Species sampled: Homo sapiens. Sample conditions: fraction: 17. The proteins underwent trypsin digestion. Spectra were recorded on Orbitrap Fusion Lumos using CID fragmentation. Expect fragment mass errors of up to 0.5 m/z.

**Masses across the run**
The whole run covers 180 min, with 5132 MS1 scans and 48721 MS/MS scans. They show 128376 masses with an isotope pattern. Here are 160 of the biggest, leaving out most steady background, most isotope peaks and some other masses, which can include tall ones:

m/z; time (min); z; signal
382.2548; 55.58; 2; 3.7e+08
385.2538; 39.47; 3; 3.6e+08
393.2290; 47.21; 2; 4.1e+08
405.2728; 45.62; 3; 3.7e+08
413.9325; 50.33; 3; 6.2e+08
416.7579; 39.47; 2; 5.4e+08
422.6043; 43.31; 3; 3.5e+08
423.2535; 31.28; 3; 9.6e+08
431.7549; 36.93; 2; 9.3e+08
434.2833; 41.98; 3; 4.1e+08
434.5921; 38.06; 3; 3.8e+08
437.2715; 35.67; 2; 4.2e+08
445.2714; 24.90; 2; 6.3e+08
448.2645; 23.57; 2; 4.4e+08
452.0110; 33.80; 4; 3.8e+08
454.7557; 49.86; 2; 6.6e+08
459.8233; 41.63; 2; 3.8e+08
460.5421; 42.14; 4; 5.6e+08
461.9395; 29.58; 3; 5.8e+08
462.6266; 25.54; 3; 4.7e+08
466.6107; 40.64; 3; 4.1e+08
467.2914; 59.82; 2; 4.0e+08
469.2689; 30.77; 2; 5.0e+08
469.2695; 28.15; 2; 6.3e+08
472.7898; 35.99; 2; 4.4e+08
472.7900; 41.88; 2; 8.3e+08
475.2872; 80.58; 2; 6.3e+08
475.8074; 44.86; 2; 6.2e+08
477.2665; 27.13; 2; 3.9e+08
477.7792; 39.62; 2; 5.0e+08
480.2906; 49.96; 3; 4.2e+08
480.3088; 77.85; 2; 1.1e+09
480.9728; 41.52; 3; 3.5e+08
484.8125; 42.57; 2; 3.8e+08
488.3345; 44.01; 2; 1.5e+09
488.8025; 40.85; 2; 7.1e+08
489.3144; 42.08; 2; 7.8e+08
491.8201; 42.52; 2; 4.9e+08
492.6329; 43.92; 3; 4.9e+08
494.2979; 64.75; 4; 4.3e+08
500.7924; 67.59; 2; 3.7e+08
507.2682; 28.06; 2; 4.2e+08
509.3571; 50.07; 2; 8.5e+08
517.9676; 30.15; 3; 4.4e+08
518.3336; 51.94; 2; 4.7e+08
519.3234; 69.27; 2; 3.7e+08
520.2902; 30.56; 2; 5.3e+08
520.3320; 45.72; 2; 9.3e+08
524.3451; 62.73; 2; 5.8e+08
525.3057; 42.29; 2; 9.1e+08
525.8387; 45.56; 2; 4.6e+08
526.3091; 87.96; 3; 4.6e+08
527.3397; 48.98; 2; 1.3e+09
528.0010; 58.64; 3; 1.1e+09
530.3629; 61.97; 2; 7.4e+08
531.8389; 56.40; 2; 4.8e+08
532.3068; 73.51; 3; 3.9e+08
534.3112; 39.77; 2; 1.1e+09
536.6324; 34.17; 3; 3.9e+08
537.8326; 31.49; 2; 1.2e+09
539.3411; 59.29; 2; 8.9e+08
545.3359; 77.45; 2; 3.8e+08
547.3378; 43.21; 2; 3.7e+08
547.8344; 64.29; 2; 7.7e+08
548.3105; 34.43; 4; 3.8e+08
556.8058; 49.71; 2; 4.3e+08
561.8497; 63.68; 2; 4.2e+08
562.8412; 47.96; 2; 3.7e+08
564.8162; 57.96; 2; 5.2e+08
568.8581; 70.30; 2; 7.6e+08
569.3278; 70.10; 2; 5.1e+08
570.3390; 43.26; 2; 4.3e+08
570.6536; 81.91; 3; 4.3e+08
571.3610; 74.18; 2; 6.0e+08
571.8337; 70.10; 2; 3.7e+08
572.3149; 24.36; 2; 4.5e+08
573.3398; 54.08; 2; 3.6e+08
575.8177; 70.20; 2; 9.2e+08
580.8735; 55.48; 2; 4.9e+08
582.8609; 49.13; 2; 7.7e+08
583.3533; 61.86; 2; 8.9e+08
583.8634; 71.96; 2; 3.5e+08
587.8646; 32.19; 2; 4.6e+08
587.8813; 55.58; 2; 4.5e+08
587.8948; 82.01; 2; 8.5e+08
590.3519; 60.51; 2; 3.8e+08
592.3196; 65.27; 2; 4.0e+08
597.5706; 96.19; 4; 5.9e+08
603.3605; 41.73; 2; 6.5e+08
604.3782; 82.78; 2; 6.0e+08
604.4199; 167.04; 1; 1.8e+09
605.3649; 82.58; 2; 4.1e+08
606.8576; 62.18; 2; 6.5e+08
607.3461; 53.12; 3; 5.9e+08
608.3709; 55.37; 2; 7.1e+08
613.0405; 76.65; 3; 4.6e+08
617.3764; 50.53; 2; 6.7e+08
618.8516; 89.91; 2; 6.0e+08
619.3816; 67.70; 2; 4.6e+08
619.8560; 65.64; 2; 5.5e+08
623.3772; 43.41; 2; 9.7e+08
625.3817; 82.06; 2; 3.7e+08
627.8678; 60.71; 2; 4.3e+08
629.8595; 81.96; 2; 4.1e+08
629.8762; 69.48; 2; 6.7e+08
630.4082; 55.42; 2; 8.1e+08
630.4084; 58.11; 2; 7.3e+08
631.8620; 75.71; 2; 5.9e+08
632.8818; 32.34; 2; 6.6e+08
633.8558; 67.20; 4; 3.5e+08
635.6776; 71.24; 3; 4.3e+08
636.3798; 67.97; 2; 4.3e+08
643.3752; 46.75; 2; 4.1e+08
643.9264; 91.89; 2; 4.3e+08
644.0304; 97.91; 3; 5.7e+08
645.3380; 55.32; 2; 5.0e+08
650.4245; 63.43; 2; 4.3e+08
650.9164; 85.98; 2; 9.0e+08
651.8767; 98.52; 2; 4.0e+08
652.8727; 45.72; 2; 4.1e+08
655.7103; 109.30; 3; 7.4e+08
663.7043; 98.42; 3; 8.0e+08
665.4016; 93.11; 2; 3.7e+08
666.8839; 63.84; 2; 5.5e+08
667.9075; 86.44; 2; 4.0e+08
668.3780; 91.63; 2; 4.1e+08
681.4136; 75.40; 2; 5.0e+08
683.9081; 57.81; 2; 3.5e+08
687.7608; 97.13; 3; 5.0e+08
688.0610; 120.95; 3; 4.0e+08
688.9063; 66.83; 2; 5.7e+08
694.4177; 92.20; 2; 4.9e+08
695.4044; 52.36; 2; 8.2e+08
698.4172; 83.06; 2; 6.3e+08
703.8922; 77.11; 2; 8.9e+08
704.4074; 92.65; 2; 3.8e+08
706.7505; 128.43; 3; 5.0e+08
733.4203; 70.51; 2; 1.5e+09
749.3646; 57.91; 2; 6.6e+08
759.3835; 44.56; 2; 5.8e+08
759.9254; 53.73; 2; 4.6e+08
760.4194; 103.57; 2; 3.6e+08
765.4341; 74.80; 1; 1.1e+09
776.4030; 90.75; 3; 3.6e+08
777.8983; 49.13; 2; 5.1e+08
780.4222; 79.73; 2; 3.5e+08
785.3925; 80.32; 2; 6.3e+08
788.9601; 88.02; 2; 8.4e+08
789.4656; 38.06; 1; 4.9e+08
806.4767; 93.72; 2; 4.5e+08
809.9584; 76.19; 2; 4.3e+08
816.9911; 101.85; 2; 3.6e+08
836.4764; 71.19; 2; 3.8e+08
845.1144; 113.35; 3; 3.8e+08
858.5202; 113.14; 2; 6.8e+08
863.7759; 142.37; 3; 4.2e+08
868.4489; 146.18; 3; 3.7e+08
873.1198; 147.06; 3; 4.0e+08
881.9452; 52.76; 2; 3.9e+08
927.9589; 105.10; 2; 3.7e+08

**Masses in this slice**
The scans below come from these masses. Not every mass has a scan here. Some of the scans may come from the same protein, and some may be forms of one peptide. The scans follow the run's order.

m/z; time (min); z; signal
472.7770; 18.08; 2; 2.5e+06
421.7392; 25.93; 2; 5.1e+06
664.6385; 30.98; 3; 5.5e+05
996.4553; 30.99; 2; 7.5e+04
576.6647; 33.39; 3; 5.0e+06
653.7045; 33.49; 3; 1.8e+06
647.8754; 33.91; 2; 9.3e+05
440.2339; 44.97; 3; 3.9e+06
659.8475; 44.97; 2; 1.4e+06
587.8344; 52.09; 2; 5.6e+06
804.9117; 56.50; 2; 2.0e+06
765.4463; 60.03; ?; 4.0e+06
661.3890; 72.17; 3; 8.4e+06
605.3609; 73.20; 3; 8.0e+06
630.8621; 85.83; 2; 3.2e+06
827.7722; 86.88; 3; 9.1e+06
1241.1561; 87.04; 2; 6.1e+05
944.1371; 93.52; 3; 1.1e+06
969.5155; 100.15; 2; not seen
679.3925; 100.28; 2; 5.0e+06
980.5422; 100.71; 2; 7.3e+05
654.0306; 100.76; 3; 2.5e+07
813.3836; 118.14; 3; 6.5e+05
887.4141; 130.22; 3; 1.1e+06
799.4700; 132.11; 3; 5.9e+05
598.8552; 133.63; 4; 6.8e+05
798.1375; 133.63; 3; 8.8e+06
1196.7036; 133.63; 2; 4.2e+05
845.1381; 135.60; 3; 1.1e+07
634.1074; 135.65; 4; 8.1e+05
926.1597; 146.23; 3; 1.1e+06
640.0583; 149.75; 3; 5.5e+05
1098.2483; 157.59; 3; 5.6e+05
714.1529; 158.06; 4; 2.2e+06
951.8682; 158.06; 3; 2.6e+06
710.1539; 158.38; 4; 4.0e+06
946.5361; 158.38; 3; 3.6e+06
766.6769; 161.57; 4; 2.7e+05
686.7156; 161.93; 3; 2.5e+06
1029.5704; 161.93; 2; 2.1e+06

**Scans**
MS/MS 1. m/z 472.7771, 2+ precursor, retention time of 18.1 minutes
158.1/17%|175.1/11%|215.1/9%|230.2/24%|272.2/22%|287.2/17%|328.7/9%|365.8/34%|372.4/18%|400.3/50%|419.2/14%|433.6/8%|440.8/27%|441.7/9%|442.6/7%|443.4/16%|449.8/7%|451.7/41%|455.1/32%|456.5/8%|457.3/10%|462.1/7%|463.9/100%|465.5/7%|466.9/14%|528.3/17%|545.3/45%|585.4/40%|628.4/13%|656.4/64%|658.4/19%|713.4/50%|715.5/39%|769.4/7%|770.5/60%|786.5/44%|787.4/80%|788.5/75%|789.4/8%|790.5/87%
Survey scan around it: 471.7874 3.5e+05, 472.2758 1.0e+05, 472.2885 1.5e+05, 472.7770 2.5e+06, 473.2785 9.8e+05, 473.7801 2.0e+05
Fragment ions: {"158.1": "y(1)-NH3", "175.1": "y(1)", "272.2": "y(2)-NH3", "372.4": "a(2)", "400.3": "b(2)", "457.3": "b(3)", "463.9": "precursor-H2O^2", "528.3": "b(4)", "545.3": "y(5)", "628.4": "a(5)", "656.4": "b(5)", "770.5": "b(6)"}
Match: [TMT6plex]-IGGAQNR - 45%; [TMT6plex]-GIGAQNR - 10%
Source protein: Macrophage migration inhibitory factor (MIF, P14174), if the peptide is right

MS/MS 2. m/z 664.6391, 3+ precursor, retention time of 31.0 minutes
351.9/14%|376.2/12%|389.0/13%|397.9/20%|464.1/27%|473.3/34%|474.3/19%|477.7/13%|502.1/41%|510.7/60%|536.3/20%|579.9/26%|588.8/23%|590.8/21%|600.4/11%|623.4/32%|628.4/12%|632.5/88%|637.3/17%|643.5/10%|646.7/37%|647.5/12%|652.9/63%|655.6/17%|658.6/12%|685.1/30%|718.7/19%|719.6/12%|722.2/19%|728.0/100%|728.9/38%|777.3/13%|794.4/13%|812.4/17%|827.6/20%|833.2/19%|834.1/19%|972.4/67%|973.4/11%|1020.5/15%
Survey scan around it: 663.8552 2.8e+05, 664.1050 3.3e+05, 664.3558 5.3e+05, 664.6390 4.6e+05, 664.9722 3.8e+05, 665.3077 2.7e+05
Fragment ions: {"376.2": "y(1)", "477.7": "b(6)-H2O^2", "510.7": "y(7)^2", "536.3": "y(2)", "590.8": "y(8)^2 or b(8)-H2O^2", "623.4": "y(3)", "628.4": "b(9)^2", "637.3": "b(3)-NH3", "685.1": "b(10)^2", "777.3": "y(5)-NH3", "794.4": "y(5)", "812.4": "b(5)", "972.4": "b(6)", "973.4": "b(6) 13C", "1020.5": "y(7)"}
Match: [TMT6plex]-YM[Oxidation]NGTC[Carbamidomethyl]PEGNSC[Carbamidomethyl]K[TMT6plex] - 99%
Source protein: Zinc finger CCCH domain-containing protein 7A (ZC3H7A, Q8IWR0)

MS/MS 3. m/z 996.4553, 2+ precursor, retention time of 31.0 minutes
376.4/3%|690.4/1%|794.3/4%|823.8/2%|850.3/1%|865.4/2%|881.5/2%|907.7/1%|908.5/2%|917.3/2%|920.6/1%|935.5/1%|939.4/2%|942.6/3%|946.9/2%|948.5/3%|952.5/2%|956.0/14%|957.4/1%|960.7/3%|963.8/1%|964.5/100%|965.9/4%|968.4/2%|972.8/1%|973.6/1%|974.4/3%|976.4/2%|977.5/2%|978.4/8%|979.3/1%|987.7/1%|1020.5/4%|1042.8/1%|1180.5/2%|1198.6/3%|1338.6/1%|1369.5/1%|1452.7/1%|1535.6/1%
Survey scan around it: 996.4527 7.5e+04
Fragment ions: {"376.4": "y(1)", "1020.5": "y(7)", "1198.6": "b(8)"}
Match: [TMT6plex]-YM[Oxidation]NGTC[Carbamidomethyl]PEGNSC[Carbamidomethyl]K[TMT6plex] - 90%
Source protein: Zinc finger CCCH domain-containing protein 7A (ZC3H7A, Q8IWR0)

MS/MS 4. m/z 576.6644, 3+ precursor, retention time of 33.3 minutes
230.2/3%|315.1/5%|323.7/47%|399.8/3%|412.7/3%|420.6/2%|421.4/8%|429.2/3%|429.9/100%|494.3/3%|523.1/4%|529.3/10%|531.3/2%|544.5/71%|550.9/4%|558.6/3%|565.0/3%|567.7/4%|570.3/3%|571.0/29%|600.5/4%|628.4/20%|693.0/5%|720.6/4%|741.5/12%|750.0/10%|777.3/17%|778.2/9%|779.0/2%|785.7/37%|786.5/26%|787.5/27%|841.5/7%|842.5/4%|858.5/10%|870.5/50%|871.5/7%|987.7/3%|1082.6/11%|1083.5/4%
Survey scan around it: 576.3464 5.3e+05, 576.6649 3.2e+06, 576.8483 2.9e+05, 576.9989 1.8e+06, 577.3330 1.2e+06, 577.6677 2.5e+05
Fragment ions: {"323.7": "y(3)^2", "429.9": "y(5)^2", "494.3": "y(6)^2", "529.3": "b(3)", "550.9": "y(7)^2", "571.0": "precursor-H2O^3", "600.5": "y(8)^2", "628.4": "b(4)", "693.0": "y(10)^2", "720.6": "b(9)^2", "741.5": "b(5)", "777.3": "b(10)^2", "841.5": "y(5)-NH3", "842.5": "y(5)-NH3 13C", "858.5": "y(5)", "870.5": "b(6)", "871.5": "b(6) 13C", "987.7": "y(6)", "1082.6": "b(8)", "1083.5": "b(8) 13C"}
Match: [TMT6plex]-NGQVIEPDK[TMT6plex]NR - 99%
Source protein: Zinc finger CCCH domain-containing protein 7A (ZC3H7A, Q8IWR0)

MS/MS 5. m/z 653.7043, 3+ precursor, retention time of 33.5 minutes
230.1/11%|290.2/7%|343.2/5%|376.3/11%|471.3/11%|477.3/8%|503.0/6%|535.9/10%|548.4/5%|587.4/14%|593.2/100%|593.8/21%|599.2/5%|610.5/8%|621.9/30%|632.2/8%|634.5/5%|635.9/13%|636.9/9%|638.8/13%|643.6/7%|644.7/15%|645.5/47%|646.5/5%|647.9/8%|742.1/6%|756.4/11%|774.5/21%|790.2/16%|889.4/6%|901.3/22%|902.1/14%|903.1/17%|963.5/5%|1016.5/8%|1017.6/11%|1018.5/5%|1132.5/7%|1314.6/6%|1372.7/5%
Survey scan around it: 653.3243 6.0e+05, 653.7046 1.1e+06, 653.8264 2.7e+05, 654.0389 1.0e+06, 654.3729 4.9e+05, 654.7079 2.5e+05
Fragment ions: {"376.3": "y(1)", "471.3": "b(4)^2", "477.3": "y(2)", "535.9": "b(5)^2", "548.4": "y(3)", "587.4": "b(1)", "593.2": "b(6)^2", "645.5": "y(4)", "646.5": "y(4) 13C", "647.9": "precursor-H2O^3", "742.1": "b(9)^2", "774.5": "y(5)", "889.4": "y(6)", "1314.6": "b(7)", "1372.7": "y(10)"}
Match: [TMT6plex]-K[TMT6plex]PQEEDEPATK[TMT6plex] - 99%
Source protein: Transcription factor E2F7 (E2F7, Q96AV8)

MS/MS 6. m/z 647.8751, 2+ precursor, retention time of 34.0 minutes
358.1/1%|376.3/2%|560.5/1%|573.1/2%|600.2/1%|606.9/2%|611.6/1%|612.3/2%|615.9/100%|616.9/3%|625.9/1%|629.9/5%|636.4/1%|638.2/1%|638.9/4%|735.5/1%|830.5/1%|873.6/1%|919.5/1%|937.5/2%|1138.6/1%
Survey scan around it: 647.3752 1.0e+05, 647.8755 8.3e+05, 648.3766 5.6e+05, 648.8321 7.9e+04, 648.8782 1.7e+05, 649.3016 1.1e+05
Fragment ions: {"376.3": "y(1)", "638.9": "precursor-H2O^2"}
Match: [TMT6plex]-QTM[Oxidation]EALK[TMT6plex] - 90%
Source protein: Citron Rho-interacting kinase (CIT, O14578)

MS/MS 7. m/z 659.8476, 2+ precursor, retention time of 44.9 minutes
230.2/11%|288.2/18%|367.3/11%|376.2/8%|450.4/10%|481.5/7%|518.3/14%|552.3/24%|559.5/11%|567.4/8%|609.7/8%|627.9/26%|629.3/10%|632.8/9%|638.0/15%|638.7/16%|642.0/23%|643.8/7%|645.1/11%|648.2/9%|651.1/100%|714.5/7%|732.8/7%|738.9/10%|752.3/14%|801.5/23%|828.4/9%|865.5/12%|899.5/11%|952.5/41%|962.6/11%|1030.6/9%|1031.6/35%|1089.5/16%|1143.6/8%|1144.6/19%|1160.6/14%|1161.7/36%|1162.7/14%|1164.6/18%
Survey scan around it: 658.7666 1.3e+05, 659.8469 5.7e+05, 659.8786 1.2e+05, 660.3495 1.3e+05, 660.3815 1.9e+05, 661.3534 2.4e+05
Fragment ions: {"367.3": "b(1)", "450.4": "b(6)^2", "567.4": "b(3)", "651.1": "precursor-H2O^2", "714.5": "b(4)", "752.3": "y(6)", "828.4": "b(5)", "865.5": "y(7)", "899.5": "b(6)", "952.5": "y(8)", "1030.6": "b(7)", "1144.6": "b(8)"}
Match: [TMT6plex]-HSLFNAMNR - 99%
Source protein: Mid1-interacting protein 1 (MID1IP1, Q9NPA3)

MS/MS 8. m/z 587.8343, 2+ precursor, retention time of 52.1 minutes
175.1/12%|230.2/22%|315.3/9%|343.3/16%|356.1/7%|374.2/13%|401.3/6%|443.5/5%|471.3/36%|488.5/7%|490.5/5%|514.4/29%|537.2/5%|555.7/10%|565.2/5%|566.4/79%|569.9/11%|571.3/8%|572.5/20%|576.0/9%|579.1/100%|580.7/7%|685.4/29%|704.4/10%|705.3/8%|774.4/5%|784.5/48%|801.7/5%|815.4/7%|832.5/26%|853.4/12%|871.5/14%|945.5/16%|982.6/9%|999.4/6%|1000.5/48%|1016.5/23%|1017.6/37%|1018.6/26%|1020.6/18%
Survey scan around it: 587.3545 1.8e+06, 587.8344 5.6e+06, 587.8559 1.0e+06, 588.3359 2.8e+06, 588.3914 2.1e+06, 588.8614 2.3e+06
Fragment ions: {"175.1": "y(1)", "315.3": "a(1)", "343.3": "b(1)", "374.2": "y(3)-NH3", "443.5": "a(2)", "471.3": "b(2)", "571.3": "y(5)-H2O", "579.1": "precursor-H2O^2", "685.4": "b(4)", "704.4": "y(6)", "784.5": "b(5)", "815.4": "y(7)-NH3", "832.5": "y(7)", "853.4": "b(6)-H2O", "871.5": "b(6)", "982.6": "b(7)-H2O", "1000.5": "b(7)"}
Match: [TMT6plex]-LQDVVSER - 99%
Source protein: Retinoblastoma-like protein 1 (RBL1, P28749)

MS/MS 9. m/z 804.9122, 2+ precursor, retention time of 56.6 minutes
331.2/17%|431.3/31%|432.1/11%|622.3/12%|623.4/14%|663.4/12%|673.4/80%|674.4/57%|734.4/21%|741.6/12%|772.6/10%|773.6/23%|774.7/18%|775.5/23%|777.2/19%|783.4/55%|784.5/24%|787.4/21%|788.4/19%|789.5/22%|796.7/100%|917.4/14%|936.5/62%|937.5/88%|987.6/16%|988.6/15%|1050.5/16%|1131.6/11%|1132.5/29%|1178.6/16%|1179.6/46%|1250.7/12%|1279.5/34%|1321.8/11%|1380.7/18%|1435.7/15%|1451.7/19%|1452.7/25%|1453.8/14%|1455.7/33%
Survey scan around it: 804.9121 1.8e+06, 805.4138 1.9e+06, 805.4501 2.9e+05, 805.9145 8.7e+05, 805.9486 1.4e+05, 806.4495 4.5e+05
Fragment ions: {"331.2": "b(1)", "431.3": "y(5)", "432.1": "y(5) 13C", "622.3": "b(4)", "673.4": "y(7)", "788.4": "y(8)", "936.5": "b(7)", "987.6": "y(10)", "1131.6": "y(12)", "1178.6": "b(9)"}
Match: [TMT6plex]-TFGSAQDLEAAGGR - 90%
Source protein: Zinc finger protein 324A (ZNF324, O75467)

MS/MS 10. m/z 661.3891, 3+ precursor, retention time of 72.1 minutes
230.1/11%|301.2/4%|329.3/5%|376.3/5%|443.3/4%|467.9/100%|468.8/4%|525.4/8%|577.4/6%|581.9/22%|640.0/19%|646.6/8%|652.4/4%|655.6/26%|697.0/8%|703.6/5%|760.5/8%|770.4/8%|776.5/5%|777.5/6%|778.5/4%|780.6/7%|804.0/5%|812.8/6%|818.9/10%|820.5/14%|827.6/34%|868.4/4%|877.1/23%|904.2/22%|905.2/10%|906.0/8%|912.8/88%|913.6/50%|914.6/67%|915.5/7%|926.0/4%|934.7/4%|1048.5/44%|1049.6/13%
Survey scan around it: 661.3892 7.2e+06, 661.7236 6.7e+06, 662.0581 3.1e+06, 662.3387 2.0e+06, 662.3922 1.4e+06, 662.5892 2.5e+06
Fragment ions: {"301.2": "a(1)", "329.3": "b(1)", "376.3": "y(1)", "443.3": "b(2)", "577.4": "y(3)", "581.9": "y(6)^2", "646.6": "y(7)^2", "655.6": "precursor-H2O^3", "697.0": "y(8)^2", "703.6": "b(8)^2", "760.5": "b(9)^2", "770.4": "y(9)^2", "804.0": "b(10)^2", "818.9": "y(10)-H2O^2 or y(10)-NH3^2", "820.5": "b(5)", "827.6": "y(10)^2", "934.7": "y(4)", "1048.5": "b(7)"}
Match: [TMT6plex]-VNFTEIDK[TMT6plex]NSK[TMT6plex] - 99%
Source protein: ATPase family gene 2 protein homolog A (AFG2A, Q8NB90)

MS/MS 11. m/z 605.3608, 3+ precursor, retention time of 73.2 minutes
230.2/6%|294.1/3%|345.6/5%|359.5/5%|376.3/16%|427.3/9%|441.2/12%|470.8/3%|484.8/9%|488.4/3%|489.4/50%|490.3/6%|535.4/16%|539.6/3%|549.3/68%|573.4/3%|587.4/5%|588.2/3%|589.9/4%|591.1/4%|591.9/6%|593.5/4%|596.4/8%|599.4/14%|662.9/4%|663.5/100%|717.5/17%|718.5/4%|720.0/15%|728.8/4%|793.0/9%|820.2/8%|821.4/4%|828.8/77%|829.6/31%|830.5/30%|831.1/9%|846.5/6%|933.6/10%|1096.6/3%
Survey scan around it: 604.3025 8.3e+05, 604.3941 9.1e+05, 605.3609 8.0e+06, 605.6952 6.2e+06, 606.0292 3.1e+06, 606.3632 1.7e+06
Fragment ions: {"376.3": "y(1)", "441.2": "b(3)^2", "484.8": "b(4)^2", "489.4": "y(2)", "490.3": "y(2) 13C", "599.4": "precursor-H2O^3", "663.5": "b(7)^2", "717.5": "y(4)", "718.5": "b(2)", "720.0": "b(8)^2", "846.5": "y(5)", "933.6": "y(6)", "1096.6": "y(7)"}
Match: [TMT6plex]-K[TMT6plex]MYSEIDIK[TMT6plex] - 99%
Source protein: 116 kDa U5 small nuclear ribonucleoprotein component (EFTUD2, Q15029)

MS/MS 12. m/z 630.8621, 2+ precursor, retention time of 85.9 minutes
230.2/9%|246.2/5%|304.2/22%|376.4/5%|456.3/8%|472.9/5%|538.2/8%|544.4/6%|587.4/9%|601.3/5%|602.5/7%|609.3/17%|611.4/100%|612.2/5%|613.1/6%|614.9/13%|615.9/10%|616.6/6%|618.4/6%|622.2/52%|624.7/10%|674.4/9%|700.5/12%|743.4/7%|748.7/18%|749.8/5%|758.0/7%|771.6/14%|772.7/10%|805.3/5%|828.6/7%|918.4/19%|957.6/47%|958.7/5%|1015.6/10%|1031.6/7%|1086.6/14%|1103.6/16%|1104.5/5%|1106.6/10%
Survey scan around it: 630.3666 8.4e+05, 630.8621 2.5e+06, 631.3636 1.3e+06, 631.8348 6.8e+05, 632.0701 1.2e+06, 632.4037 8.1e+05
Fragment ions: {"304.2": "y(2)", "456.3": "b(2)", "544.4": "y(5)-NH3", "587.4": "b(3)", "622.2": "precursor-H2O^2", "674.4": "y(6)", "700.5": "b(4)", "743.4": "a(5)", "771.6": "b(5)", "805.3": "y(7)", "828.6": "b(6)", "918.4": "y(8)", "957.6": "b(7)", "958.7": "b(7) 13C", "1086.6": "b(8)"}
Match: [TMT6plex]-LLMIAGEER - 99%
Source protein: Citron Rho-interacting kinase (CIT, O14578)

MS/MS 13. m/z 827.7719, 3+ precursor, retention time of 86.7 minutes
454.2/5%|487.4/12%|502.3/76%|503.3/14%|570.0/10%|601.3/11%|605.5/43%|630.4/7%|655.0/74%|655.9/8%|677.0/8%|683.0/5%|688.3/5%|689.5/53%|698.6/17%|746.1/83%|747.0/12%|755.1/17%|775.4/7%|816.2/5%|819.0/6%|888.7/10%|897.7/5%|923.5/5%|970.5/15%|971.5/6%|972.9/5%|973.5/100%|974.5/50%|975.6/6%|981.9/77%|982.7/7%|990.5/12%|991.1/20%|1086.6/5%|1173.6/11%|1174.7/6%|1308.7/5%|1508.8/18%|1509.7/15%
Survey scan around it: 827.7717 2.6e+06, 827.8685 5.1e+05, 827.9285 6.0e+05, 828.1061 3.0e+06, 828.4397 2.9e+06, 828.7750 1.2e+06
Fragment ions: {"487.4": "y(9)^2", "502.3": "y(4)", "503.3": "y(4) 13C", "570.0": "b(9)^2", "601.3": "y(5)", "605.5": "b(10)^2", "630.4": "b(4)", "655.0": "b(11)^2", "688.3": "y(6)", "689.5": "b(12)-H2O^2", "698.6": "b(12)^2", "746.1": "b(13)-H2O^2", "755.1": "b(13)^2", "775.4": "y(7)", "888.7": "b(16)-H2O^2", "897.7": "b(16)^2", "970.5": "b(7)", "971.5": "b(7) 13C", "973.5": "y(9)", "974.5": "y(9) 13C", "981.9": "b(18)-H2O^2 or y(19)-H2O^2", "990.5": "b(18)^2", "991.1": "y(19)^2", "1086.6": "y(10)", "1173.6": "y(11)", "1174.7": "y(11) 13C", "1308.7": "b(11)", "1508.8": "b(13)", "1509.7": "b(13) 13C"}
Match: [TMT6plex]-LASEPQDPAAVSLPTSSVPETR - 90%
Source protein: Mitotic-spindle organizing protein 2A (MZT2A, Q6P582) (or a close relative)

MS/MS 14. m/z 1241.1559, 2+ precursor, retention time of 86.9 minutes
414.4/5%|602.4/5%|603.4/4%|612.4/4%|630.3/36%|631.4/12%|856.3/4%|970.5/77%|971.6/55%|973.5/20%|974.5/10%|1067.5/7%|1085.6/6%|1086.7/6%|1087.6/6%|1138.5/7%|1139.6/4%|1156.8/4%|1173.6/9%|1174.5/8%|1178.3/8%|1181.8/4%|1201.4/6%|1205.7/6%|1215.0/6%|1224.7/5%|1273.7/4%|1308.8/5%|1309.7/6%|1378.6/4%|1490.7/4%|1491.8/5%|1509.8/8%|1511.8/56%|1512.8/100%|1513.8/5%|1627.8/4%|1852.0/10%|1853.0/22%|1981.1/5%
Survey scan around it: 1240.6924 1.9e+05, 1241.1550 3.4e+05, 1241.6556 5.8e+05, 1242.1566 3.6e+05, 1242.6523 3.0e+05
Same neutral mass as scan 13, at another charge and at about the same time. Shared peaks include that scan's b(4), b(7), b(11), y(9), y(10) and y(11).
Fragment ions: {"414.4": "b(2)", "602.4": "a(4)", "612.4": "b(4)-H2O", "630.3": "b(4)", "631.4": "b(4) 13C", "970.5": "b(7)", "971.6": "b(7) 13C", "973.5": "y(9)", "974.5": "y(9) 13C", "1067.5": "b(8)", "1086.7": "y(10)", "1138.5": "b(9)", "1139.6": "b(9) 13C", "1173.6": "y(11)", "1174.5": "y(11) 13C", "1181.8": "a(10)", "1308.8": "b(11)", "1378.6": "b(12)-NH3", "1490.7": "b(13)-H2O", "1491.8": "b(13)-NH3", "1511.8": "y(15)", "1852.0": "y(18)", "1853.0": "a(17)", "1981.1": "y(19)"}
Match: [TMT6plex]-LASEPQDPAAVSLPTSSVPETR - 90%
Source protein: Mitotic-spindle organizing protein 2A (MZT2A, Q6P582) (or a close relative)

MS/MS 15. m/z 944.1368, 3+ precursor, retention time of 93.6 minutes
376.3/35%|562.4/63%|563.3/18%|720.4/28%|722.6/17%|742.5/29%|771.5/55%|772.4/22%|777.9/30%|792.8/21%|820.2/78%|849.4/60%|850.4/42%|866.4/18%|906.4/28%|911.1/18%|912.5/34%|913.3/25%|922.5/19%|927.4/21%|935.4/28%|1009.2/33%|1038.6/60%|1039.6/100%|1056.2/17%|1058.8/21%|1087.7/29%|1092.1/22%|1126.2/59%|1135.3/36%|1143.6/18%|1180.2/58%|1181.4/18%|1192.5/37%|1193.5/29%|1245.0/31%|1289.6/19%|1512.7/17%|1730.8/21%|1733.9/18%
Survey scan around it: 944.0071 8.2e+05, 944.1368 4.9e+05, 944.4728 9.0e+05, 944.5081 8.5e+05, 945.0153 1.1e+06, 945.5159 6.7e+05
Fragment ions: {"376.3": "y(1)", "562.4": "y(2)", "563.3": "y(2) 13C", "720.4": "y(4)", "742.5": "b(13)^2", "771.5": "y(13)^2", "820.2": "y(14)^2", "906.4": "y(6)", "927.4": "b(8)", "1009.2": "y(17)^2", "1056.2": "b(20)^2", "1058.8": "y(18)^2", "1126.2": "b(22)-H2O^2", "1135.3": "b(22)^2", "1180.2": "y(20)^2", "1192.5": "b(10)", "1193.5": "b(10) 13C", "1245.0": "y(21)^2", "1289.6": "b(11)"}
Match: NDIEWGVLHQPPPPAGSEEGSAWK[TMT6plex] - 99%
Source protein: Mid1-interacting protein 1 (MID1IP1, Q9NPA3)

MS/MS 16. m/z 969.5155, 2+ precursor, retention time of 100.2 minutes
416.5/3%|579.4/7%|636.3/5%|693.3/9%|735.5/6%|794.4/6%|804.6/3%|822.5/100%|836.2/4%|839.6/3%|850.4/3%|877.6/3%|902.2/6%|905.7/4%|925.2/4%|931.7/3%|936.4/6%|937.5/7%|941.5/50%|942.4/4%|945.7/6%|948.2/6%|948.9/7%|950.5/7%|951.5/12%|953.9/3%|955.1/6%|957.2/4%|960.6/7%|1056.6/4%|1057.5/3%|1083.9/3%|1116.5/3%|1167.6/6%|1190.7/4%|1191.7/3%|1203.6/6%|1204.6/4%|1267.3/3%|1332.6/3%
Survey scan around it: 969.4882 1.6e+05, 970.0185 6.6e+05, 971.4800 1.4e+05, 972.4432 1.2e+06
Fragment ions: {"735.5": "y(4)", "850.4": "y(5)", "960.6": "precursor-H2O^2", "1190.7": "y(8)", "1191.7": "y(8) 13C", "1203.6": "b(9)", "1204.6": "b(9) 13C", "1332.6": "b(10)"}
Match: [TMT6plex]-SSSQENLLDEVMK[TMT6plex] - 90%
Source protein: Girdin (CCDC88A, Q3V6T2)

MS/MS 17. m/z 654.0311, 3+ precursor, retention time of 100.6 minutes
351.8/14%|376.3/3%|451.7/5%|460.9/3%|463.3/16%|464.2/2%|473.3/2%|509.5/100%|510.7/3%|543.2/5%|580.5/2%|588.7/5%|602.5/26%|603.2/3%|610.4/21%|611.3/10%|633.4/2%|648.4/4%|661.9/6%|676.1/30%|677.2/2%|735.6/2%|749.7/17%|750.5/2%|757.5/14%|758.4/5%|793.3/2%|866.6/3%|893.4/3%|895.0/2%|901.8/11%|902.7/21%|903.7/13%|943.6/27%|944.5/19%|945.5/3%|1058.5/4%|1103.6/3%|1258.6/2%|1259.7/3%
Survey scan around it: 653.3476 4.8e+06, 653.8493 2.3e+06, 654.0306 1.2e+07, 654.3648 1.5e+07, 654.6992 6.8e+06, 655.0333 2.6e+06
Fragment ions: {"351.8": "b(2)^2", "376.3": "y(1)", "451.7": "b(4)^2", "463.3": "y(2)", "464.2": "y(2) 13C", "509.5": "b(5)^2", "602.5": "b(6)^2", "610.4": "y(3)", "611.3": "y(3) 13C", "676.1": "b(7)^2", "749.7": "b(8)^2", "757.5": "y(4)", "758.4": "y(4) 13C", "902.7": "b(4)", "903.7": "b(4) 13C", "943.6": "y(5)", "944.5": "y(5) 13C", "1058.5": "y(6)", "1258.6": "y(8)"}
Match: [TMT6plex]-K[TMT6plex]DAEDWFFSK[TMT6plex] - 99%
Source protein: Keratin, type I cytoskeletal 17 (KRT17, Q04695) (or a close relative)

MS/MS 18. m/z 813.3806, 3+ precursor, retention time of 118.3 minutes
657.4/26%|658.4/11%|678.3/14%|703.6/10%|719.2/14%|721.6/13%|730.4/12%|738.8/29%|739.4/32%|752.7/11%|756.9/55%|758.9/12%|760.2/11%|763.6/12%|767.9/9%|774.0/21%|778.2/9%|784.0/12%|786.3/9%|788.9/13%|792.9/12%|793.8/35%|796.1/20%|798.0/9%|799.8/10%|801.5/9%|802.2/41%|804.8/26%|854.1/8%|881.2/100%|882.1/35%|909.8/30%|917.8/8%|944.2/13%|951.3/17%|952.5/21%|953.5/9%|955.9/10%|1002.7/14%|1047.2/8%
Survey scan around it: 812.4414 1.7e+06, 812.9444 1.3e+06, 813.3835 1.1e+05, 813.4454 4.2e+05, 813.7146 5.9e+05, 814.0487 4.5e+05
Fragment ions: {"719.2": "b(4)", "738.8": "b(10)^2", "881.2": "b(13)^2"}
Match: [TMT6plex]-VYINYYDMNAANVGWNNST - 60%
Source protein: Macrophage migration inhibitory factor (MIF, P14174), if the peptide is right

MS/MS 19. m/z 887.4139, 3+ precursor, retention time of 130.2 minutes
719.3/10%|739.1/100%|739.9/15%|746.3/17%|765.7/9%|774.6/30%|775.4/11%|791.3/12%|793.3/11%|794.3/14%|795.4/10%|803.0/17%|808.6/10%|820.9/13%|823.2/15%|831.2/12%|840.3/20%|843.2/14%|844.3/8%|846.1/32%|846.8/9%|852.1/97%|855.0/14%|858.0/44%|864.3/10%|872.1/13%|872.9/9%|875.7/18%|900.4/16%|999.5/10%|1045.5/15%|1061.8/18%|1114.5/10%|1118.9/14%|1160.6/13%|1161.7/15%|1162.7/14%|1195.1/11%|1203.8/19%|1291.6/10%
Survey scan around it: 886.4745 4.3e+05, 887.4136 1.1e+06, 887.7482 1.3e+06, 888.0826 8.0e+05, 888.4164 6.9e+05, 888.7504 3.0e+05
Fragment ions: {"719.3": "b(4)", "739.1": "b(10)^2", "774.6": "b(11)^2", "843.2": "y(7)", "844.3": "y(7) 13C", "872.1": "b(13)-H2O^2", "900.4": "y(8)", "999.5": "y(9)", "1045.5": "b(6)", "1061.8": "b(16)^2", "1160.6": "b(7)", "1291.6": "b(8)"}
Match: [TMT6plex]-VYINYYDMNAANVGW[Trp->Kynurenin]NNSTFA - 35%
Source protein: Macrophage migration inhibitory factor (MIF, P14174), if the peptide is right

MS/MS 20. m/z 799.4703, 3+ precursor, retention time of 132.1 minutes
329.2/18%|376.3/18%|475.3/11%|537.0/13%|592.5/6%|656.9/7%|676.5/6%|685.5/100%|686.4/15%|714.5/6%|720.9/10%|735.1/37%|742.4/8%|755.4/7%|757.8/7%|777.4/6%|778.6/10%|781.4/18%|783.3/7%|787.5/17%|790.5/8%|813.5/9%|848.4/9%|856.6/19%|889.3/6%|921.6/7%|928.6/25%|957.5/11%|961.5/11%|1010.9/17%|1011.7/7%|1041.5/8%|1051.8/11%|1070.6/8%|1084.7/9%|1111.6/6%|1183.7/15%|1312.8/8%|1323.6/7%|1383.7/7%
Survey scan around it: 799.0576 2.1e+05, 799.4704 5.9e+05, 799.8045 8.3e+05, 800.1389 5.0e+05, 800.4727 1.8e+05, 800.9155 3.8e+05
Fragment ions: {"329.2": "b(1)", "376.3": "y(1)", "475.3": "y(2)", "592.5": "b(9)^2", "656.9": "b(10)^2", "676.5": "b(11)-H2O^2", "685.5": "y(4)", "686.4": "y(4) 13C", "720.9": "y(11)^2", "735.1": "b(12)^2", "783.3": "b(13)-H2O^2", "813.5": "y(5)", "928.6": "y(6)", "957.5": "b(7)", "961.5": "b(16)^2", "1010.9": "b(17)^2", "1070.6": "b(8)", "1084.7": "y(8)", "1183.7": "b(9)", "1312.8": "b(10)"}
Match: [TMT6plex]-VPAGNW[Trp->Kynurenin]VLIEGVDQPIVK[TMT6plex] - 80%
Source protein: 116 kDa U5 small nuclear ribonucleoprotein component (EFTUD2, Q15029), if the peptide is right

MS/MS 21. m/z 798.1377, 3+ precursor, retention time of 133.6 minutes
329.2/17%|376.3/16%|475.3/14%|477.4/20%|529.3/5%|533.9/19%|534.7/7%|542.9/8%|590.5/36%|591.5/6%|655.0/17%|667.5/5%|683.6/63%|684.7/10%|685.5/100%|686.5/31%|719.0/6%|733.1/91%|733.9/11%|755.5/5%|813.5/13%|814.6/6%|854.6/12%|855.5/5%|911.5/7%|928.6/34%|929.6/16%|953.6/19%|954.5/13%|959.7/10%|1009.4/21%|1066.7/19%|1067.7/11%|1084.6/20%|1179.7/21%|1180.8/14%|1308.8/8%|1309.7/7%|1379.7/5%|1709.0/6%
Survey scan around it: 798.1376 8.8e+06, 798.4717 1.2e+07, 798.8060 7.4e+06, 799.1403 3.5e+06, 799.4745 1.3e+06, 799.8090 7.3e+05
Fragment ions: {"329.2": "b(1)", "376.3": "y(1)", "475.3": "y(2)", "477.4": "b(7)^2", "533.9": "b(8)^2 or y(8)-H2O^2", "542.9": "y(8)^2", "590.5": "b(9)^2", "655.0": "b(10)^2 or y(10)-H2O^2", "667.5": "y(4)-H2O", "683.6": "b(11)^2", "685.5": "y(4)", "686.5": "y(4) 13C", "733.1": "b(12)^2", "813.5": "y(5)", "814.6": "y(5) 13C", "854.6": "b(6) or b(14)^2", "928.6": "y(6)", "929.6": "y(6) 13C", "953.6": "b(7)", "954.5": "b(7) 13C", "959.7": "b(16)^2", "1009.4": "b(17)^2", "1066.7": "b(8)", "1084.6": "y(8)", "1179.7": "b(9)", "1180.8": "b(9) 13C", "1308.8": "b(10)", "1309.7": "b(10) 13C"}
Match: [TMT6plex]-VPAGNWVLIEGVDQPIVK[TMT6plex] - 99%
Source protein: 116 kDa U5 small nuclear ribonucleoprotein component (EFTUD2, Q15029)

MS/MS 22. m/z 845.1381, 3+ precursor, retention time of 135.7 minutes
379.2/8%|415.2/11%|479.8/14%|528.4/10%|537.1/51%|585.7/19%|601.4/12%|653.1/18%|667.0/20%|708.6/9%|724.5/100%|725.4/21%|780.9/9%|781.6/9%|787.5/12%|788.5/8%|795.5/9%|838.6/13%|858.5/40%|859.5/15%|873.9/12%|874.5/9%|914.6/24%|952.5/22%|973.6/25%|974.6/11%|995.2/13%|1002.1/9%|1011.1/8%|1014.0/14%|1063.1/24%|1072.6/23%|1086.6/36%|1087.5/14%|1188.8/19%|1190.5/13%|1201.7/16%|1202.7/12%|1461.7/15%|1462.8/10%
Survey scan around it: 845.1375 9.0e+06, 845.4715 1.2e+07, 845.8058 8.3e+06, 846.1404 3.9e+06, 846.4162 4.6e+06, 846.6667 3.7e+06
Fragment ions: {"415.2": "b(3)^2", "479.8": "b(4)^2", "537.1": "b(5)^2", "585.7": "b(6)^2", "601.4": "y(5)", "667.0": "b(7)^2", "724.5": "b(8)^2", "780.9": "b(9)^2", "787.5": "y(6)", "838.6": "b(10)^2", "858.5": "y(7)", "859.5": "y(7) 13C", "873.9": "b(11)^2", "973.6": "y(8)", "974.6": "y(8) 13C", "1072.6": "b(5)", "1086.6": "y(9)", "1087.5": "y(9) 13C", "1201.7": "y(10)", "1202.7": "y(10) 13C", "1461.7": "y(12)", "1462.8": "y(12) 13C"}
Match: [TMT6plex]-K[TMT6plex]LEENPYDLDAWSILIR - 99%
Source protein: Cleavage stimulation factor subunit 3 (CSTF3, Q12996)

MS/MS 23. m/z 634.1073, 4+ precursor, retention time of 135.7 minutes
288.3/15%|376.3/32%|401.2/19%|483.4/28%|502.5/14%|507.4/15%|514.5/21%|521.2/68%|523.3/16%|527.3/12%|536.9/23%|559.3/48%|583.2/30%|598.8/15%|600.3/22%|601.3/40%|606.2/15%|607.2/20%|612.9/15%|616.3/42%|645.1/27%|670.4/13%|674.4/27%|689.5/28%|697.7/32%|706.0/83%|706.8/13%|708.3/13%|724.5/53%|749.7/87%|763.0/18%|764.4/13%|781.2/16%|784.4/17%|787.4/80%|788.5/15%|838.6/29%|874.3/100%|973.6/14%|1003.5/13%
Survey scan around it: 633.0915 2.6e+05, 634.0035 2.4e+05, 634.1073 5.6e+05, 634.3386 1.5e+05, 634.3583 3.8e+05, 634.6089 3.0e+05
The same neutral mass as scan 22, in a different charge state and at about the same time. Recurring here: scan 22's b(5)^2, b(8)^2, b(9)^2, b(10)^2, b(11)^2, y(5), y(6) and y(8).
Fragment ions: {"288.3": "y(2)", "401.2": "y(3)", "514.5": "y(4)", "536.9": "b(5)^2", "559.3": "a(1)", "601.3": "y(5)", "724.5": "b(8)^2", "781.2": "b(9)^2", "787.4": "y(6)", "838.6": "b(10)^2", "874.3": "b(11)^2", "973.6": "y(8)"}
Match: [TMT6plex]-K[TMT6plex]LEENPYDLDAWSILIR - 99%
Source protein: Cleavage stimulation factor subunit 3 (CSTF3, Q12996)

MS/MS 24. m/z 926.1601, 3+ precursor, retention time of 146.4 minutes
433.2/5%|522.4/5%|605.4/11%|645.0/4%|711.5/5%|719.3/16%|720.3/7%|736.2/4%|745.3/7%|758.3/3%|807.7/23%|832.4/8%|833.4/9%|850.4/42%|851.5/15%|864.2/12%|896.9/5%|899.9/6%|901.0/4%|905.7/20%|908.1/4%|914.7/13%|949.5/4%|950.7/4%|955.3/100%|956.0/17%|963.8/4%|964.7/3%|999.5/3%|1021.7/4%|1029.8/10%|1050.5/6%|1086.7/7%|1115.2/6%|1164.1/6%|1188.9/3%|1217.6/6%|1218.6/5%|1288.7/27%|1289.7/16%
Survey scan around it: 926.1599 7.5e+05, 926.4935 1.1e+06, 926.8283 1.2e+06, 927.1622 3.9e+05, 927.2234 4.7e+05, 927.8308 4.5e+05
Fragment ions: {"433.2": "y(2)", "605.4": "y(4)", "711.5": "b(5)", "719.3": "y(5)", "720.3": "y(5) 13C", "807.7": "b(13)^2", "832.4": "y(6)-H2O", "833.4": "y(6)-NH3", "850.4": "y(6)", "851.5": "y(6) 13C", "864.2": "b(14)^2", "905.7": "b(15)-H2O^2", "914.7": "b(15)^2", "949.5": "y(7)", "955.3": "b(16)-H2O^2", "1029.8": "b(17)^2", "1050.5": "y(8)", "1115.2": "b(19)^2", "1288.7": "b(10)", "1289.7": "b(10) 13C"}
Match: [TMT6plex]-LPIGTPDYMAPEVLTVMNGDGK[TMT6plex] - 99%
Source protein: Citron Rho-interacting kinase (CIT, O14578)

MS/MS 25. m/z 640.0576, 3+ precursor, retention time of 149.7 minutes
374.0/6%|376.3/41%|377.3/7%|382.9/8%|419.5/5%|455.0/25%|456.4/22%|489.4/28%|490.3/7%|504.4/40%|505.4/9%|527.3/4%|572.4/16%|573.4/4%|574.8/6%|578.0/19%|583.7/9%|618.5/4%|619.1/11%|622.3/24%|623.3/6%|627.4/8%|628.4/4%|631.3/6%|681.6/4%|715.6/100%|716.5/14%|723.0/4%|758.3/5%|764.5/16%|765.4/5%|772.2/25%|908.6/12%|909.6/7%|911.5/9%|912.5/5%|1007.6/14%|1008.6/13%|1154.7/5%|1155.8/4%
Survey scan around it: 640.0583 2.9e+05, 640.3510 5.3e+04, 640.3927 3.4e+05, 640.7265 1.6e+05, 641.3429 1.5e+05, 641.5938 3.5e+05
Fragment ions: {"376.3": "y(1)", "377.3": "y(1) 13C", "382.9": "y(4)^2", "419.5": "b(6)^2", "455.0": "b(7)^2", "456.4": "y(5)^2", "489.4": "y(2)", "490.3": "y(2) 13C", "504.4": "b(8)^2", "578.0": "b(9)^2", "618.5": "y(3)-H2O", "627.4": "b(4)", "628.4": "b(4) 13C", "715.6": "b(11)^2", "764.5": "y(4)", "765.4": "y(4) 13C", "772.2": "b(12)^2", "908.6": "b(7)", "909.6": "b(7) 13C", "911.5": "y(5)", "912.5": "y(5) 13C", "1007.6": "b(8)", "1154.7": "b(9)", "1155.8": "b(9) 13C"}
Match: [TMT6plex]-LNVAPLAVFQM[Oxidation]LK[TMT6plex] - 99%
Source protein: Mitotic-spindle organizing protein 2A (MZT2A, Q6P582) (or a close relative)

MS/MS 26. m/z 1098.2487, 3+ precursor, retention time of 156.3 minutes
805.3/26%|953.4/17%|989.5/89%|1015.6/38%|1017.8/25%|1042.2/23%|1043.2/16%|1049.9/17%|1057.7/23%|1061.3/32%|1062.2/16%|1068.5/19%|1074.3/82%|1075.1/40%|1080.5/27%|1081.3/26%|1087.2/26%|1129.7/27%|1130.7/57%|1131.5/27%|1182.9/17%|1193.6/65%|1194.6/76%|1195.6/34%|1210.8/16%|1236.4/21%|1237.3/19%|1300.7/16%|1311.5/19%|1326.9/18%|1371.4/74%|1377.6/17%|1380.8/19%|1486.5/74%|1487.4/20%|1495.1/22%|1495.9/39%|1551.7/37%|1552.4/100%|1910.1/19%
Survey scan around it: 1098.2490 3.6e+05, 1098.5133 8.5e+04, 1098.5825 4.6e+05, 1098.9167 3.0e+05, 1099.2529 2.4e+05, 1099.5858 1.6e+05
Fragment ions: none made
Match: unassigned

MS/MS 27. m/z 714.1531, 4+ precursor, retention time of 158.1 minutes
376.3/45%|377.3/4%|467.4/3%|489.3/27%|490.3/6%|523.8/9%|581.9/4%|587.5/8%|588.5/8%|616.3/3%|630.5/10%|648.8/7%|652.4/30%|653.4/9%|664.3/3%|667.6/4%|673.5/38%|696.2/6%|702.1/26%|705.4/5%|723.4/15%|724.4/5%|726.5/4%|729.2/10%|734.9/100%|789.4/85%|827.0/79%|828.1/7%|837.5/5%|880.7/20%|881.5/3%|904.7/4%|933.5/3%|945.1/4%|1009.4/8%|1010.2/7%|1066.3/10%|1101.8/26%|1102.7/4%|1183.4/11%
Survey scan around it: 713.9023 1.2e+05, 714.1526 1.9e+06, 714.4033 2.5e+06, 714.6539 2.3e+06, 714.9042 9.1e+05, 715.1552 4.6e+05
Fragment ions: {"376.3": "y(1)", "377.3": "y(1) 13C", "489.3": "y(2)", "490.3": "y(2) 13C", "523.8": "b(7)^2", "588.5": "b(8)^2", "652.4": "y(3)", "653.4": "y(3) 13C", "702.1": "b(10)^2", "705.4": "y(4)-H2O", "723.4": "y(4)", "724.4": "y(4) 13C", "726.5": "y(8)^2", "880.7": "b(11)^2", "904.7": "y(11)^2", "933.5": "b(6)", "945.1": "b(12)^2", "1009.4": "b(13)^2", "1066.3": "b(14)^2", "1101.8": "b(15)^2", "1183.4": "b(16)^2"}
Match: [TMT6plex]-ADLEM[Oxidation]QIENLK[TMT6plex]EELAYLK[TMT6plex] - 99%
Source protein: Keratin, type I cytoskeletal 17 (KRT17, Q04695) (or a close relative)

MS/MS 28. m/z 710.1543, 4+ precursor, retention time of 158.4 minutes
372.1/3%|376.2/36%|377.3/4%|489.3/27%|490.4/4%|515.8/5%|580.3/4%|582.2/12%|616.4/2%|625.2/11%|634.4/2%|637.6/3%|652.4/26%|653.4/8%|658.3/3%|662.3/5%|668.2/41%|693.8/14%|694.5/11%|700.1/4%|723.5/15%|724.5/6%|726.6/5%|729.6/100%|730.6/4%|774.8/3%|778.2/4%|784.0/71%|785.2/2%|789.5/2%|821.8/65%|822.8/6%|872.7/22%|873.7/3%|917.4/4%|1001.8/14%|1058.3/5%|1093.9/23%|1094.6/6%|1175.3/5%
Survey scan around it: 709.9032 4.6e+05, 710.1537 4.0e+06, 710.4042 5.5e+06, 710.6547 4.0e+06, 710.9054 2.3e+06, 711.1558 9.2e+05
Relative to scan 27, this peptide measures about 16.00 Da lighter. The peaks in common include that scan's y(1), y(2), y(3), y(4) and y(8)^2. Shifted by that mass, divided by the ion's charge: that scan's b(6) to 917.4, b(10)^2 to 693.8, b(11)^2 to 872.7, b(13)^2 to 1001.8, b(14)^2 to 1058.3.
Fragment ions: {"376.2": "y(1)", "377.3": "y(1) 13C", "489.3": "y(2)", "490.4": "y(2) 13C", "634.4": "y(3)-H2O", "652.4": "y(3)", "653.4": "y(3) 13C", "658.3": "b(4)", "693.8": "b(10)^2", "723.5": "y(4)", "724.5": "y(4) 13C", "726.6": "y(8)^2", "789.5": "b(5)", "872.7": "b(11)^2", "917.4": "b(6)", "1001.8": "b(13)^2", "1058.3": "b(14)^2", "1093.9": "b(15)^2", "1094.6": "y(7)", "1175.3": "b(16)^2"}
Match: [TMT6plex]-ADLEMQIENLK[TMT6plex]EELAYLK[TMT6plex] - 99%
Source protein: Keratin, type I cytoskeletal 17 (KRT17, Q04695) (or a close relative)

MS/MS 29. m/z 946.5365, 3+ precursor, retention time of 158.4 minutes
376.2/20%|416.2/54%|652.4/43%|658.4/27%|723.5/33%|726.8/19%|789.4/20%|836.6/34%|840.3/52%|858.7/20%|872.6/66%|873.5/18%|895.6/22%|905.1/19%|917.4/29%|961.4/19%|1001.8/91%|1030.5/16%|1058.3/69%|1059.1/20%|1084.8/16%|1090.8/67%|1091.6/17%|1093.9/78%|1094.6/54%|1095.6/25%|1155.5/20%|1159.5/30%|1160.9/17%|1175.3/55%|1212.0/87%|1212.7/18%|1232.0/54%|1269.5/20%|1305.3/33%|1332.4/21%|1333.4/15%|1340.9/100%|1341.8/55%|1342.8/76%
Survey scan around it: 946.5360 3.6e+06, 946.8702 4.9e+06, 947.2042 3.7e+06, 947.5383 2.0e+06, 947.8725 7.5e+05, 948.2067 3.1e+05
Same neutral mass as scan 28, at another charge and at about the same time. Recurring here: that scan's b(13)^2, b(14)^2, b(15)^2, b(16)^2, y(1), y(3), y(4) and y(7).
Fragment ions: {"376.2": "y(1)", "416.2": "b(2)", "652.4": "y(3)", "658.4": "b(4)", "723.5": "y(4)", "789.4": "b(5)", "836.6": "y(5)", "840.3": "y(10)^2", "872.6": "b(11)^2", "895.6": "y(11)-H2O^2", "917.4": "b(6)", "961.4": "y(12)^2", "1001.8": "b(13)^2", "1030.5": "b(7)", "1058.3": "b(14)^2", "1084.8": "b(15)-H2O^2", "1090.8": "y(14)^2", "1093.9": "b(15)^2", "1094.6": "y(7)", "1095.6": "y(7) 13C", "1155.5": "y(15)^2", "1159.5": "b(8)", "1175.3": "b(16)^2", "1212.0": "y(16)^2", "1232.0": "b(17)^2", "1269.5": "y(17)^2"}
Match: [TMT6plex]-ADLEMQIENLK[TMT6plex]EELAYLK[TMT6plex] - 99%
Source protein: Keratin, type I cytoskeletal 17 (KRT17, Q04695) (or a close relative)

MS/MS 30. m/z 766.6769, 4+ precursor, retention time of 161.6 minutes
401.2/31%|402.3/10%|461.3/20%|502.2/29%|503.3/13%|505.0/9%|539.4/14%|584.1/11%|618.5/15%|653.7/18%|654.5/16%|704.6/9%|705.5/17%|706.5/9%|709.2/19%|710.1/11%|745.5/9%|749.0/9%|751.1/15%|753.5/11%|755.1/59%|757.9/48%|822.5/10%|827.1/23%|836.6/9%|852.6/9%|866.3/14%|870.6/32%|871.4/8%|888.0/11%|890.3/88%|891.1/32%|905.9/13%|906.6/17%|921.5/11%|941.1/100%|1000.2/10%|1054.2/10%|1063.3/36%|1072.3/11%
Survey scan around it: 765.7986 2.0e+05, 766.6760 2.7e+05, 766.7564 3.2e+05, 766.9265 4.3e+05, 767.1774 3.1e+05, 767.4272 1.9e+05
Fragment ions: {"539.4": "b(3)", "822.5": "b(5)", "827.1": "y(15)^2", "870.6": "y(16)^2", "905.9": "y(17)^2", "921.5": "b(6)", "1000.2": "y(19)^2", "1072.3": "y(21)^2"}
Match: [TMT6plex]-VPIPWVSGTSASTPVFGGILSLINEHR - 90%
Source protein: Tripeptidyl-peptidase 1 (TPP1, O14773)

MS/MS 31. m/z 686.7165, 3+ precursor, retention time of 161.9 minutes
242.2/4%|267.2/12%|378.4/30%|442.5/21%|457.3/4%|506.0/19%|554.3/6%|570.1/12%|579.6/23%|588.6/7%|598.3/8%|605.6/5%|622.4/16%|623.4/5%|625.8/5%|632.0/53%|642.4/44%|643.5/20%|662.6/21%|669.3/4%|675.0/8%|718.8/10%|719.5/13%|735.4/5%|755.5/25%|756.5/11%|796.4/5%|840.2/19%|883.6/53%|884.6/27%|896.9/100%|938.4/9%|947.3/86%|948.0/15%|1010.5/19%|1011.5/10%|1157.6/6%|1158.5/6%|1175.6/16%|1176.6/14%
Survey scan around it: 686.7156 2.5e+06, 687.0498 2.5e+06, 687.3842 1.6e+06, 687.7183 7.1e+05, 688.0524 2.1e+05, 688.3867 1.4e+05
Fragment ions: {"267.2": "y(2)", "378.4": "b(5)^2", "442.5": "b(6)^2", "622.4": "y(5)", "623.4": "y(5) 13C", "642.4": "b(4)", "643.5": "b(4) 13C", "662.6": "b(10)^2", "718.8": "b(11)^2", "735.4": "y(6)", "755.5": "b(5)", "756.5": "b(5) 13C", "840.2": "b(13)^2", "883.6": "b(6)", "884.6": "b(6) 13C", "896.9": "b(14)^2", "947.3": "b(15)^2", "1157.6": "y(10)-H2O", "1175.6": "y(10)", "1176.6": "y(10) 13C"}
Match: [TMT6plex]-LEGLIQPDDLINQLTF - 90%
Source protein: FAS-associated factor 2 (FAF2, Q96CS3)

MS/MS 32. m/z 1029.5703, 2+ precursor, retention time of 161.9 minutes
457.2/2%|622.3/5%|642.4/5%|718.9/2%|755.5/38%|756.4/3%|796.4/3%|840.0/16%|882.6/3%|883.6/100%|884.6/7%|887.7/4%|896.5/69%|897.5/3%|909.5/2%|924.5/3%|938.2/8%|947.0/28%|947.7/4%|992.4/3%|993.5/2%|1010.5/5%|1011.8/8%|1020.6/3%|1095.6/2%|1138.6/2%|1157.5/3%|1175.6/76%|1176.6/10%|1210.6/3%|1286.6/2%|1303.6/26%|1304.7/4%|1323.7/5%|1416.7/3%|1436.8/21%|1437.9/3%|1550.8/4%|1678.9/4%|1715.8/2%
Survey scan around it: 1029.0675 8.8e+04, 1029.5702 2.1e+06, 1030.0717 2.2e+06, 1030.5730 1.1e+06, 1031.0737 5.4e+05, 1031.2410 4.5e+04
The same neutral mass as scan 31, at another charge and at about the same time. Recurring here: scan 31's b(4), b(5), b(6), y(5) and y(10).
Fragment ions: {"622.3": "y(5)", "642.4": "b(4)", "755.5": "b(5)", "756.4": "b(5) 13C", "883.6": "b(6)", "884.6": "b(6) 13C", "1020.6": "precursor-H2O^2", "1095.6": "b(8)", "1157.5": "y(10)-H2O", "1175.6": "y(10)", "1176.6": "y(10) 13C", "1210.6": "b(9)", "1286.6": "y(11)-NH3", "1303.6": "y(11)", "1304.7": "y(11) 13C", "1323.7": "b(10)", "1416.7": "y(12)", "1436.8": "b(11)", "1437.9": "b(11) 13C", "1550.8": "b(12)", "1678.9": "b(13)", "1715.8": "y(15)"}
Match: [TMT6plex]-LEGLIQPDDLINQLTF - 99%
Source protein: FAS-associated factor 2 (FAF2, Q96CS3)

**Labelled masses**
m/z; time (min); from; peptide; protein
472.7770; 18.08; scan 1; [TMT6plex]-IGGAQNR (only a guess); MIF, if the peptide is right
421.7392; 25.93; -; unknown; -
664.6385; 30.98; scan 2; [TMT6plex]-YM[Oxidation]NGTC[Carbamidomethyl]PEGNSC[Carbamidomethyl]K[TMT6plex]; ZC3H7A
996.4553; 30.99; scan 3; [TMT6plex]-YM[Oxidation]NGTC[Carbamidomethyl]PEGNSC[Carbamidomethyl]K[TMT6plex]; ZC3H7A
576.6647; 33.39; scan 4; [TMT6plex]-NGQVIEPDK[TMT6plex]NR; ZC3H7A
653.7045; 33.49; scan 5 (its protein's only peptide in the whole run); [TMT6plex]-K[TMT6plex]PQEEDEPATK[TMT6plex]; E2F7 (rests on one peptide)
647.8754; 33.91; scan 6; [TMT6plex]-QTM[Oxidation]EALK[TMT6plex]; CIT
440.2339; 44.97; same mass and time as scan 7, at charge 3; [TMT6plex]-HSLFNAMNR; MID1IP1
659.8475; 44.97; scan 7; [TMT6plex]-HSLFNAMNR; MID1IP1
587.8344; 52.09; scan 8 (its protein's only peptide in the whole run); [TMT6plex]-LQDVVSER; RBL1 (rests on one peptide)
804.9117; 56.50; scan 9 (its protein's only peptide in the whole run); [TMT6plex]-TFGSAQDLEAAGGR; ZNF324 (rests on one peptide)
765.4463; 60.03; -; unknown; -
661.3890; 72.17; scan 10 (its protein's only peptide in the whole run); [TMT6plex]-VNFTEIDK[TMT6plex]NSK[TMT6plex]; AFG2A (rests on one peptide)
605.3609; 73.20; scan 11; [TMT6plex]-K[TMT6plex]MYSEIDIK[TMT6plex]; EFTUD2
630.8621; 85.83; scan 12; [TMT6plex]-LLMIAGEER; CIT
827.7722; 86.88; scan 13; [TMT6plex]-LASEPQDPAAVSLPTSSVPETR; MZT2A (or a close relative)
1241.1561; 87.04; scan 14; [TMT6plex]-LASEPQDPAAVSLPTSSVPETR; MZT2A (or a close relative)
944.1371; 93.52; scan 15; NDIEWGVLHQPPPPAGSEEGSAWK[TMT6plex]; MID1IP1
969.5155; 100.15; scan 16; [TMT6plex]-SSSQENLLDEVMK[TMT6plex]; CCDC88A
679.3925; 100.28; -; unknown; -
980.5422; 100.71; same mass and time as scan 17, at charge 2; [TMT6plex]-K[TMT6plex]DAEDWFFSK[TMT6plex]; KRT17 (or a close relative)
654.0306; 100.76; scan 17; [TMT6plex]-K[TMT6plex]DAEDWFFSK[TMT6plex]; KRT17 (or a close relative)
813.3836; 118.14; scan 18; [TMT6plex]-VYINYYDMNAANVGWNNST (uncertain); MIF, if the peptide is right
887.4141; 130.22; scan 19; [TMT6plex]-VYINYYDMNAANVGW[Trp->Kynurenin]NNSTFA (only a guess); MIF, if the peptide is right
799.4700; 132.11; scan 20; [TMT6plex]-VPAGNW[Trp->Kynurenin]VLIEGVDQPIVK[TMT6plex] (uncertain); EFTUD2, if the peptide is right
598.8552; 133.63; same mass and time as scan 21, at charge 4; [TMT6plex]-VPAGNWVLIEGVDQPIVK[TMT6plex]; EFTUD2
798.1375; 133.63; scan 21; [TMT6plex]-VPAGNWVLIEGVDQPIVK[TMT6plex]; EFTUD2
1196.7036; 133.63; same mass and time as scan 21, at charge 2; [TMT6plex]-VPAGNWVLIEGVDQPIVK[TMT6plex]; EFTUD2
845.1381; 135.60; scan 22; [TMT6plex]-K[TMT6plex]LEENPYDLDAWSILIR; CSTF3
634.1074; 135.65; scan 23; [TMT6plex]-K[TMT6plex]LEENPYDLDAWSILIR; CSTF3
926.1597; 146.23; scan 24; [TMT6plex]-LPIGTPDYMAPEVLTVMNGDGK[TMT6plex]; CIT
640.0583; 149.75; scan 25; [TMT6plex]-LNVAPLAVFQM[Oxidation]LK[TMT6plex]; MZT2A (or a close relative)
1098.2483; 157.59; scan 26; unknown; -
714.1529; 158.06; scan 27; [TMT6plex]-ADLEM[Oxidation]QIENLK[TMT6plex]EELAYLK[TMT6plex]; KRT17 (or a close relative)
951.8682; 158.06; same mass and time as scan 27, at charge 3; [TMT6plex]-ADLEM[Oxidation]QIENLK[TMT6plex]EELAYLK[TMT6plex]; KRT17 (or a close relative)
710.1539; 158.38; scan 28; [TMT6plex]-ADLEMQIENLK[TMT6plex]EELAYLK[TMT6plex]; KRT17 (or a close relative)
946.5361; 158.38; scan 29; [TMT6plex]-ADLEMQIENLK[TMT6plex]EELAYLK[TMT6plex]; KRT17 (or a close relative)
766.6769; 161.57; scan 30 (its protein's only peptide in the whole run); [TMT6plex]-VPIPWVSGTSASTPVFGGILSLINEHR; TPP1 (rests on one peptide)
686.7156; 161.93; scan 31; [TMT6plex]-LEGLIQPDDLINQLTF; FAF2
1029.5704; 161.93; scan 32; [TMT6plex]-LEGLIQPDDLINQLTF; FAF2

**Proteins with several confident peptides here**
- Scans 2, 3 and 4: 2 peptides of Zinc finger CCCH domain-containing protein 7A (ZC3H7A, Q8IWR0). These scans cover residues 718-728 and 910-922 of its 971 residues.
- Scans 6, 12 and 24: 3 peptides of Citron Rho-interacting kinase (CIT, O14578). These scans cover residues 256-277, 1010-1016 and 1644-1652 of its 2027 residues.
- Scans 7 and 15: 2 peptides of Mid1-interacting protein 1 (MID1IP1, Q9NPA3). These scans cover residues 12-20 and 99-122 of its 183 residues.
- Scans 11 and 21: 2 peptides of 116 kDa U5 small nuclear ribonucleoprotein component (EFTUD2, Q15029). These scans cover residues 544-561 and 646-654 of its 972 residues. Scan 20 may belong here too.
- Scans 13, 14 and 25: 2 peptides of Mitotic-spindle organizing protein 2A (MZT2A, Q6P582). These scans cover residues 65-77 and 85-106 of its 158 residues. Each could also come from a close relative.
- Scans 17, 27, 28 and 29: 2 peptides of Keratin, type I cytoskeletal 17 (KRT17, Q04695). These scans cover residues 202-219 and 269-278 of its 432 residues.